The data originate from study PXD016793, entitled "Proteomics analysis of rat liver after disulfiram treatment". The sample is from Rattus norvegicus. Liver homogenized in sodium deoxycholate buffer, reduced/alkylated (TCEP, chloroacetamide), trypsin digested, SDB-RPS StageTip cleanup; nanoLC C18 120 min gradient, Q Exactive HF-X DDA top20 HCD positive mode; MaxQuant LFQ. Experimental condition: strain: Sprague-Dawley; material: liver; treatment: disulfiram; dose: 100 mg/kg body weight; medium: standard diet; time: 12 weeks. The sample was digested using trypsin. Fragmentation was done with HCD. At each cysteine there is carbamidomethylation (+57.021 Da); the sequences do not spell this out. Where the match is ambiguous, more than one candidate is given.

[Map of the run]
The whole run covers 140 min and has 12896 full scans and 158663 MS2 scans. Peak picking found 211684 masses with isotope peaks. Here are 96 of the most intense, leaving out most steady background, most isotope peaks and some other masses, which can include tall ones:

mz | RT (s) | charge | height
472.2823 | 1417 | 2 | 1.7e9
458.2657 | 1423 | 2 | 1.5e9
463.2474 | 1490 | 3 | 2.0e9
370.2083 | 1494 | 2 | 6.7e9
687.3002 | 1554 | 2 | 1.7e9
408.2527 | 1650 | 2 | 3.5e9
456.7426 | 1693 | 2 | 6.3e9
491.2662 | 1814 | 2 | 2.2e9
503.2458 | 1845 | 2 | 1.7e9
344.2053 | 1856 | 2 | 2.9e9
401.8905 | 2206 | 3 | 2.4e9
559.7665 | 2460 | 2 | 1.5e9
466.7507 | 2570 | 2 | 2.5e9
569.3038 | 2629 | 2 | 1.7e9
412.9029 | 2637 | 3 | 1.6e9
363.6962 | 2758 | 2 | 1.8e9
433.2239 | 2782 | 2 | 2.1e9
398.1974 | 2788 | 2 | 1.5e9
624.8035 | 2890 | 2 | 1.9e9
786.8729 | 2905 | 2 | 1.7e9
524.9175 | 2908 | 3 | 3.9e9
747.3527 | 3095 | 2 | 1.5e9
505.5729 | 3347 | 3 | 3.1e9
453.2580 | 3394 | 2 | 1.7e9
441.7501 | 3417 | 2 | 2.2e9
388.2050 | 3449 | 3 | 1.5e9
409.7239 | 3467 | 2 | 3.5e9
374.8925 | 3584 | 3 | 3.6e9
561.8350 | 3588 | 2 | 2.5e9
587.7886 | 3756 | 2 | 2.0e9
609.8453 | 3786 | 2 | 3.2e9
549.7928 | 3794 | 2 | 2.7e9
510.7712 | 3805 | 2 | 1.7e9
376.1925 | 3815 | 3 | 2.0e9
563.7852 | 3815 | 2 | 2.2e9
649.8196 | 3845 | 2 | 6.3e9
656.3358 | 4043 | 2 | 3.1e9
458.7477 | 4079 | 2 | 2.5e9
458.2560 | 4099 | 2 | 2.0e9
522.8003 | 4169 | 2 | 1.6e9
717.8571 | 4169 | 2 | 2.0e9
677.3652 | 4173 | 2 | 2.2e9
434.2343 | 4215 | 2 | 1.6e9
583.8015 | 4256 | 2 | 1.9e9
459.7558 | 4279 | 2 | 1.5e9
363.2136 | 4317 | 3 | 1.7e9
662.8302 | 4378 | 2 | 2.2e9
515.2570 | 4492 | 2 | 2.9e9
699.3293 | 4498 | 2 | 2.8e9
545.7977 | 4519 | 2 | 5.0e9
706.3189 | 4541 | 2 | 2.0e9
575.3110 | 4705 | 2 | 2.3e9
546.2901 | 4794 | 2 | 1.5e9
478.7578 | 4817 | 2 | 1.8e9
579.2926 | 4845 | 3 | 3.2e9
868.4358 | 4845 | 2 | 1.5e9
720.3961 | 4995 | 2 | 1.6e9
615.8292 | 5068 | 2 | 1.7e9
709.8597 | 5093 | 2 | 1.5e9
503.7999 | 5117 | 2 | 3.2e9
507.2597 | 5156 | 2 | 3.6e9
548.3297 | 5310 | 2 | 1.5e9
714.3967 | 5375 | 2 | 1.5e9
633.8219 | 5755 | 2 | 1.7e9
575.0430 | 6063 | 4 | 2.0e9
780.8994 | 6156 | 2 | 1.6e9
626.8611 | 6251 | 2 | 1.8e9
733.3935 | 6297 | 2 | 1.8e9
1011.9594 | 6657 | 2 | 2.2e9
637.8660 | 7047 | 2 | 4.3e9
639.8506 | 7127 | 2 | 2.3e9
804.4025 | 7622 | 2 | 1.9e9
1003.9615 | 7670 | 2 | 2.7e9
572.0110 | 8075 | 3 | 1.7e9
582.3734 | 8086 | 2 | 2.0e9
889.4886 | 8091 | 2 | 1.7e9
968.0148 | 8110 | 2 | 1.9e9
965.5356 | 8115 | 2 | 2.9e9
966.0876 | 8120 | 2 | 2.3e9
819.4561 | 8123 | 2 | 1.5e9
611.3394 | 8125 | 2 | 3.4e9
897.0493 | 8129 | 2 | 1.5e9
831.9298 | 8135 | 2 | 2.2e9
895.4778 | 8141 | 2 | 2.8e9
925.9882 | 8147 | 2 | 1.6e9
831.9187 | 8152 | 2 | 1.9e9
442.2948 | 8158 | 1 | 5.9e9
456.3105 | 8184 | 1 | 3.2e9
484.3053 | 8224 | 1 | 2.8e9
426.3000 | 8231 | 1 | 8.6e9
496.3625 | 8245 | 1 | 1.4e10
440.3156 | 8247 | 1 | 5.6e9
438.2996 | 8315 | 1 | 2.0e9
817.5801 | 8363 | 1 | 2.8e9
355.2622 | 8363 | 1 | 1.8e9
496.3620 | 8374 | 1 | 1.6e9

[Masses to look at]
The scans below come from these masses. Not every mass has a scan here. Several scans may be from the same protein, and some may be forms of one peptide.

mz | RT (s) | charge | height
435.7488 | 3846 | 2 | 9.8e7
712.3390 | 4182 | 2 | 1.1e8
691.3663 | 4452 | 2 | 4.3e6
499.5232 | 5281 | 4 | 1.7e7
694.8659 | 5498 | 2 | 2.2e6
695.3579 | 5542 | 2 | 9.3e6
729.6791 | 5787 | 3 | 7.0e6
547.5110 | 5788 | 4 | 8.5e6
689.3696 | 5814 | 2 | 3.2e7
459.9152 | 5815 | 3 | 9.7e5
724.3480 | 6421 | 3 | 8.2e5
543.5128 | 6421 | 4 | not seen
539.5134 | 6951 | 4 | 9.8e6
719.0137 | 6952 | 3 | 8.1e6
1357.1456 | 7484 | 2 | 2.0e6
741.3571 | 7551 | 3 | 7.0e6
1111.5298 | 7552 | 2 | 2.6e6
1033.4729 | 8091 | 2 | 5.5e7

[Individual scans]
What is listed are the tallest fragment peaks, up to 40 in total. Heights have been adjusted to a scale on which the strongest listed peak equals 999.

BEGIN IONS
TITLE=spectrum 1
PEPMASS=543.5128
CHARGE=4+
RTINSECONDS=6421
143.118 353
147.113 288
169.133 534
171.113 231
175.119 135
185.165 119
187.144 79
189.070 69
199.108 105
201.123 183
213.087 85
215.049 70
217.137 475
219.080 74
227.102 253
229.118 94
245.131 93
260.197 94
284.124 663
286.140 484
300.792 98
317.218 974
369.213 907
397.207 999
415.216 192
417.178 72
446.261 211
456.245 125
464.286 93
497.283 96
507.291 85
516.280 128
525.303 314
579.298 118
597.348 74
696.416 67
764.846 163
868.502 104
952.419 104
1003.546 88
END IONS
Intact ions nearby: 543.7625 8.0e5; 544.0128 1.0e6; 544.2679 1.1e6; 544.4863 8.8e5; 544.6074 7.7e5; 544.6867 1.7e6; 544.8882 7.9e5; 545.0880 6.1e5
Sequences that fit:
1. IMGLDLPDGGHLTHGFM[Oxidation]TDK - low
Explained peaks:
147.113	y1
217.137	a2
245.131	b2
417.178	y7-H2O²⁺
764.846	y14²⁺
952.419	y8

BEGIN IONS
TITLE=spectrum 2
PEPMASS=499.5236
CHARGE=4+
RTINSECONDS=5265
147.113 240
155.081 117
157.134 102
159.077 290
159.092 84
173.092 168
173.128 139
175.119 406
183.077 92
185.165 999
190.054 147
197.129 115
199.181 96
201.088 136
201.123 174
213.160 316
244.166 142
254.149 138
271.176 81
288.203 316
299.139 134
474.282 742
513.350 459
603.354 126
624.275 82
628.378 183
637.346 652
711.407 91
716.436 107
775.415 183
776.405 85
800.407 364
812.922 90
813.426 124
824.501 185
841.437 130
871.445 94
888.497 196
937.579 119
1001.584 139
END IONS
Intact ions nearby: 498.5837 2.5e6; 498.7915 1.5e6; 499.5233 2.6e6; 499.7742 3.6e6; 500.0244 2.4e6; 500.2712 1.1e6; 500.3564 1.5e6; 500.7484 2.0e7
Sequences that fit:
1. IVTGGSDNHLILM[Oxidation]DLRPK - very high
Explained peaks:
147.113	y1
185.165	a2
213.160	b2
244.166	y2
513.350	y4
628.378	y5
775.415	y6
812.922	y14²⁺
813.426	y14²⁺ isotope
824.501	y7-CH4SO
841.437	y15²⁺
888.497	y7
937.579	y8-CH4SO
1001.584	y8

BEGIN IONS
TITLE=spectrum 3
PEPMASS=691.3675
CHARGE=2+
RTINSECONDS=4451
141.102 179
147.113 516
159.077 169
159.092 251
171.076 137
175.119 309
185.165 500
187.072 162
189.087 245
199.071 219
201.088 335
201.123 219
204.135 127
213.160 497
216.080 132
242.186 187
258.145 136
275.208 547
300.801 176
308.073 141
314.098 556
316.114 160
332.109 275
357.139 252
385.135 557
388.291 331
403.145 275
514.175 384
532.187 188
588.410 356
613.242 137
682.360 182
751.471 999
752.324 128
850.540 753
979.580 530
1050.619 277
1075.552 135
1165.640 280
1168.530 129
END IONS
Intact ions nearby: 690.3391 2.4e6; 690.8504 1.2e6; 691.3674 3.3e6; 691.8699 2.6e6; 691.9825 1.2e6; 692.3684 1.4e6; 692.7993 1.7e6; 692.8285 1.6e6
Sequences that fit:
1. ESDAEVYSIIKK - very high
Explained peaks:
147.113	y1
159.077	DA-CO internal
187.072	DA internal
189.087	a2
199.071	b2-H2O
201.088	AE internal
201.123	SI internal
242.186	IK internal
275.208	y2
314.098	b3-H2O
316.114	DAE internal
332.109	b3
385.135	b4-H2O
388.291	y3
403.145	b4
514.175	b5-H2O
532.187	b5
588.410	y5
613.242	b6-H2O
682.360	precursor-H2O²⁺
751.471	y6
850.540	y7
979.580	y8
1050.619	y9
1165.640	y10

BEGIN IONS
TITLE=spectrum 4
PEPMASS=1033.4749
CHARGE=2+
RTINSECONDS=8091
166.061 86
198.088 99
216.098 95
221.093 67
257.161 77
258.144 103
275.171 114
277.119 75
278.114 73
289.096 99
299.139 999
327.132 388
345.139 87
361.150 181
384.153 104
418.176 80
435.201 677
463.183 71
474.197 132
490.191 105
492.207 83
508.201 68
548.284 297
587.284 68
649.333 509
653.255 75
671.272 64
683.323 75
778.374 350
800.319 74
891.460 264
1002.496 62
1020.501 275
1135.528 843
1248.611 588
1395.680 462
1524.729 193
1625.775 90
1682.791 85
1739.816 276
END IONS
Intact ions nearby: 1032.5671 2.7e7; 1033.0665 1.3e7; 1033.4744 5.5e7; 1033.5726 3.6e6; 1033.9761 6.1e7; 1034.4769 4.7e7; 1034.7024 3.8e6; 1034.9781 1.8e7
Sequences that fit:
1. YYGGTEFIDELETLCQK - very high
Explained peaks:
198.088	GGT-H2O internal
216.098	GGT internal
221.093	YG internal
257.161	y2-H2O
258.144	y2-NH3
275.171	y2
277.119	EF internal
278.114	YGG internal
289.096	CQ internal
299.139	a2
327.132	b2
345.139	GGTE internal
384.153	b3
418.176	y3-NH3
435.201	y3
548.284	y4
649.333	y5
653.255	b6-H2O
671.272	b6
778.374	y6
800.319	b7-H2O
891.460	y7
1002.496	y8-H2O
1020.501	y8
1135.528	y9
1248.611	y10
1395.680	y11
1524.729	y12
1625.775	y13
1682.791	y14
1739.816	y15

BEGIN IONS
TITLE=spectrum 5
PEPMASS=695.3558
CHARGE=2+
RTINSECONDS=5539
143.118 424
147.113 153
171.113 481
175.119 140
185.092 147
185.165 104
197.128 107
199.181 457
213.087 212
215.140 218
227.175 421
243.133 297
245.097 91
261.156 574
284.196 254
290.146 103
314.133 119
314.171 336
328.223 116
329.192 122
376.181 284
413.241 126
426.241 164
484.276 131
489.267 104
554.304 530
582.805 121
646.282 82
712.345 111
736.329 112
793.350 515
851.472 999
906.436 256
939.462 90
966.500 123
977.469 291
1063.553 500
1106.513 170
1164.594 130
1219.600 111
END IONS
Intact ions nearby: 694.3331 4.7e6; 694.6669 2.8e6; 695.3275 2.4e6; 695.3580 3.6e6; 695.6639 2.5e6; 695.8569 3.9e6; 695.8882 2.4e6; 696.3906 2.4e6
Sequences that fit:
1. AVLEALGSCLN[Deamidated]NK - high
Explained peaks:
143.118	a2
147.113	y1
171.113	b2
215.140	LE-CO internal
243.133	LE internal
261.156	y2
284.196	b3
314.171	LEA internal
376.181	y3
413.241	b4
484.276	b5
489.267	y4
736.329	y6
793.350	y7
906.436	y8
977.469	y9
1106.513	y10
1219.600	y11

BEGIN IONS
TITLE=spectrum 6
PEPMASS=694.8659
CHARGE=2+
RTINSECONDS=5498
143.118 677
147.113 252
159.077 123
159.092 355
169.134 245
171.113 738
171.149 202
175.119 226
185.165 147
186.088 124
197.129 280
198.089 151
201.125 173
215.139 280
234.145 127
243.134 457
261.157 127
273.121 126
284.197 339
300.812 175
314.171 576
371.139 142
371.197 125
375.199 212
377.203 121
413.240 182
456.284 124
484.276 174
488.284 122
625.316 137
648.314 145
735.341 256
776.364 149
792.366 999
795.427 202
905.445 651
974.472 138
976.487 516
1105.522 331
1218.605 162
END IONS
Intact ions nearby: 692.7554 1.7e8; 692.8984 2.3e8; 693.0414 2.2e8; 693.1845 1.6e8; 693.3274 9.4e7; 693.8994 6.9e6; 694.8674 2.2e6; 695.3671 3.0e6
Against scan 5, the neutral mass is about 0.98 Da lighter. Recurring here: that scan's b2, b3, b4, b5, y1 and y2. Shifted by that mass: scan 5's y3 to 375.199, y4 to 488.284, y6 to 735.341, y7 to 792.366, y8 to 905.445.
Sequences that fit:
1. AVLEALGSCLNNK - very high
Explained peaks:
143.118	a2
147.113	y1
171.113	b2
215.139	LE-CO internal
243.134	LE internal
261.157	y2
284.197	b3
314.171	LEA internal
375.199	y3
413.240	b4
456.284	a5
484.276	b5
488.284	y4
648.314	y5
735.341	y6
792.366	y7
905.445	y8
976.487	y9
1105.522	y10
1218.605	y11

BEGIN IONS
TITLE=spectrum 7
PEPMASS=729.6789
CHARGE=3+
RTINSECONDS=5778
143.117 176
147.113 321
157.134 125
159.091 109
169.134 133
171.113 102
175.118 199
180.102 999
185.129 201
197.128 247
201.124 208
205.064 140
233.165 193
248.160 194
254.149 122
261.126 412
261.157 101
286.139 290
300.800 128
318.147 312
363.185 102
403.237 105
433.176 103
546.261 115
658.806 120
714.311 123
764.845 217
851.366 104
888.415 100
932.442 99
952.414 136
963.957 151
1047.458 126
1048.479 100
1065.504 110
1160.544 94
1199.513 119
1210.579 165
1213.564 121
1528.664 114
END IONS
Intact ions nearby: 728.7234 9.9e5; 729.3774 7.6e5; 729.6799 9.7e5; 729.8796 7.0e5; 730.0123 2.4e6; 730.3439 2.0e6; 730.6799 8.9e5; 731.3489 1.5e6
Sequences that fit:
1. IM[Oxidation]GLDLPDGGHLTHGFM[Oxidation]TDK - very high
Explained peaks:
147.113	y1
197.128	b2-CH4SO
254.149	b3-CH4SO
261.126	b2
286.139	GLD internal
318.147	b3
363.185	y3
433.176	M[Oxidation]GLD internal
546.261	b5
658.806	y12²⁺
714.311	y6
764.845	y14²⁺
851.366	y7
888.415	y8-CH4SO
952.414	y8
963.957	y18²⁺
1048.479	y9-NH3
1065.504	y9
1528.664	y14

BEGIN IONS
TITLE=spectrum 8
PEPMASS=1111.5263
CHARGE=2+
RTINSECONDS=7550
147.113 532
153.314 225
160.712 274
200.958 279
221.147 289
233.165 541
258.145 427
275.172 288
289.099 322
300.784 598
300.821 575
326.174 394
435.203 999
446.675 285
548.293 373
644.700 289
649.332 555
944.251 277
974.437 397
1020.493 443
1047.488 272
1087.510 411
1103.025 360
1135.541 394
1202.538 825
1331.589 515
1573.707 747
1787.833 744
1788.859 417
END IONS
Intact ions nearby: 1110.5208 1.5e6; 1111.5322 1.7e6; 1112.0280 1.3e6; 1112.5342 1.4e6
Against scan 4, this peptide measures about 156.10 Da heavier. Shared peaks include that scan's y2, y3, y4, y5, y8 and y9.
Sequences that fit:
1. RYYGGTEFIDELETLCQK - very high
Explained peaks:
147.113	y1
258.145	y2-NH3
275.172	y2
289.099	CQ internal
435.203	y3
548.293	y4
649.332	y5
974.437	b8
1020.493	y8
1087.510	b9
1103.025	precursor-NH3²⁺
1135.541	y9
1202.538	b10
1331.589	b11
1573.707	b13
1787.833	b15

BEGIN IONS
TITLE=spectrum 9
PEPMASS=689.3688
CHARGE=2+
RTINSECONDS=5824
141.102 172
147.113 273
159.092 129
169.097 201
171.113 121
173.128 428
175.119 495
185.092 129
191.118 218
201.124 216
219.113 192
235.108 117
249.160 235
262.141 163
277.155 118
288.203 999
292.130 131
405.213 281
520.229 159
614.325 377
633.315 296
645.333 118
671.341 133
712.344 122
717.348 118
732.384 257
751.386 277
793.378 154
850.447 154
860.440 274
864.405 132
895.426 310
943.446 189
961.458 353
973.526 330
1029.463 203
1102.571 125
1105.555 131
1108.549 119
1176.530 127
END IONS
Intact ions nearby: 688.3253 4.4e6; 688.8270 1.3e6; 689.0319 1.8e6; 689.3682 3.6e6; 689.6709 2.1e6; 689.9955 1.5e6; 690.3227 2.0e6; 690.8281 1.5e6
Sequences that fit:
1. IYQLQVLANCR - very high
Explained peaks:
175.119	y1
249.160	a2
277.155	b2
405.213	b3
520.229	y4
633.315	y5
732.384	y6
860.440	y7
973.526	y8

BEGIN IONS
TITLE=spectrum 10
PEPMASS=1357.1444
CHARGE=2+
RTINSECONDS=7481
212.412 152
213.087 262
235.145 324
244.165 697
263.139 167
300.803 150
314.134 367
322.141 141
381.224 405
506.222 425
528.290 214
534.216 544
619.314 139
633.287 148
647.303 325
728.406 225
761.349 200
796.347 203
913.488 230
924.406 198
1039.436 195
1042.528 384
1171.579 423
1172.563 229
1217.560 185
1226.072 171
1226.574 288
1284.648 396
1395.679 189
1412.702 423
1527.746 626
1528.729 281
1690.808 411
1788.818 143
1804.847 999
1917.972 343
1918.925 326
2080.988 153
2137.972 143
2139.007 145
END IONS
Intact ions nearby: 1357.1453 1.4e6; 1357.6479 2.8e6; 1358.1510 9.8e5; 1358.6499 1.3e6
Sequences that fit:
1. VYPDTGYINYDQLEENASLFHPK - very high
Explained peaks:
213.087	PD internal
235.145	a2
244.165	y2
263.139	b2
314.134	PDT internal
322.141	TGY internal
381.224	y3
506.222	INYD internal
528.290	y4
534.216	PDTGY internal
633.287	b6
647.303	PDTGYI internal
728.406	y6
796.347	b7
913.488	y8
1042.528	y9
1171.579	y10
1217.560	y21-NH3²⁺
1226.072	y21²⁺
1226.574	b21-H2O²⁺
1284.648	y11
1395.679	y12-NH3
1412.702	y12
1527.746	y13
1690.808	y14
1804.847	y15
2080.988	y17

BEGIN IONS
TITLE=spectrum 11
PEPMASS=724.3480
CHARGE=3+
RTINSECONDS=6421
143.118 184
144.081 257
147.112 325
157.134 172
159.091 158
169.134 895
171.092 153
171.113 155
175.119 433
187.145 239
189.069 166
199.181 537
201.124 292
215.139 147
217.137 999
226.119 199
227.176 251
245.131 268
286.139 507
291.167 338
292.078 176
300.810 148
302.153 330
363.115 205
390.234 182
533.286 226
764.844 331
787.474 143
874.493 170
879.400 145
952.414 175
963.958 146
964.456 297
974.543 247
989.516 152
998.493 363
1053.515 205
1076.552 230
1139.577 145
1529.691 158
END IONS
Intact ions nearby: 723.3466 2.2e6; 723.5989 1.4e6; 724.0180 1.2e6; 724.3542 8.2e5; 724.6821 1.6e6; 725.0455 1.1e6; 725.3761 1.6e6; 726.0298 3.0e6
Relative to scan 7, the neutral mass is about 15.99 Da lighter. The peaks in common include that scan's y1, y8, y14²⁺ and y18²⁺. Shifted by that mass: that scan's b2 to 245.131, b3 to 302.153.
Sequences that fit:
1. IMGLDLPDGGHLTHGFM[Oxidation]TDK - high
Explained peaks:
147.112	y1
217.137	a2
245.131	b2
286.139	GLD internal
302.153	b3
764.844	y14²⁺
952.414	y8
963.958	y18²⁺
964.456	y18²⁺ isotope
Looks chimeric with: LLEASHAFEVSDSGNLIVSGK, 3+, precursor 725.05. Ions: b2 227.176, y3 291.167, y4 390.234, y9 874.493, b9 998.493, y11 1076.552

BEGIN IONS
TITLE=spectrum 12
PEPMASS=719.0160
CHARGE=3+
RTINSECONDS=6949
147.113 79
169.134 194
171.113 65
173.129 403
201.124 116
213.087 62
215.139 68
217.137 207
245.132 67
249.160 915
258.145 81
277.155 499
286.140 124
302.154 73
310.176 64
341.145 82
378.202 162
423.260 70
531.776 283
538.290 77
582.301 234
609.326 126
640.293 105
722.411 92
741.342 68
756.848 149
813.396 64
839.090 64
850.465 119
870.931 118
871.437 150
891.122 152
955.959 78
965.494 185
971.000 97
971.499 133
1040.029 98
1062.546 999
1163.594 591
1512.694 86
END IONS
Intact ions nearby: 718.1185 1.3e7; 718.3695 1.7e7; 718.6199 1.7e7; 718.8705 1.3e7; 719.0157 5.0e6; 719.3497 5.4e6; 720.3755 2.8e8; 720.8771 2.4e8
Compared with scan 11, the neutral mass is about 16.00 Da lighter. The peaks in common include scan 11's b2, b3 and y1. Shifted by that mass, divided by the ion's charge: that scan's y14²⁺ to 756.848, y18²⁺ to 955.959.
Sequences that fit:
1. IMGLDLPDGGHLTHGFMTDK - high
Explained peaks:
147.113	y1
217.137	a2
245.132	b2
302.154	b3
756.848	y14²⁺
813.396	y15²⁺
955.959	y18²⁺
1512.694	y14

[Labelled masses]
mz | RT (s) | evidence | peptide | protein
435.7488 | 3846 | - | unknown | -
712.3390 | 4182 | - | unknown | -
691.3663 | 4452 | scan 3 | ESDAEVYSIIKK | Shmt1
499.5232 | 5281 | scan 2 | IVTGGSDNHLILM[Oxidation]DLRPK | Shmt1
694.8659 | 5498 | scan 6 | AVLEALGSCLNNK | Shmt1
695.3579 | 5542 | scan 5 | AVLEALGSCLN[Deamidated]NK | Shmt1
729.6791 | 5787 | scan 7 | IM[Oxidation]GLDLPDGGHLTHGFM[Oxidation]TDK | Shmt1
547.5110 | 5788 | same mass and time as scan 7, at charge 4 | IM[Oxidation]GLDLPDGGHLTHGFM[Oxidation]TDK | Shmt1
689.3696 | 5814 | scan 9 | IYQLQVLANCR | Shmt1
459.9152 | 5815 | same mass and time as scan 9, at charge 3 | IYQLQVLANCR | Shmt1
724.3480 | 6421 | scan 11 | IMGLDLPDGGHLTHGFM[Oxidation]TDK | Shmt1
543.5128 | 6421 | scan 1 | IMGLDLPDGGHLTHGFM[Oxidation]TDK (uncertain) | Shmt1, if the peptide is right
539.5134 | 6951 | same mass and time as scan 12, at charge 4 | IMGLDLPDGGHLTHGFMTDK | Shmt1
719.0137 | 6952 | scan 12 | IMGLDLPDGGHLTHGFMTDK | Shmt1
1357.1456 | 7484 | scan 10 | VYPDTGYINYDQLEENASLFHPK | Shmt1
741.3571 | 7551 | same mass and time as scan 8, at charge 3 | RYYGGTEFIDELETLCQK | Shmt1
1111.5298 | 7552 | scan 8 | RYYGGTEFIDELETLCQK | Shmt1
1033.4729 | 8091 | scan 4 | YYGGTEFIDELETLCQK | Shmt1

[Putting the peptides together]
- Scans 2, 3, 4, 5, 6, 7, 8, 9, 10, 11 and 12: 8 peptides of Serine hydroxymethyltransferase (Shmt1, Q6TXG7). These scans cover residues 225-236, 257-269, 278-295, 335-354, 371-393, 523-533 and 546-563 of its 681 residues. Scan 1 may belong here too.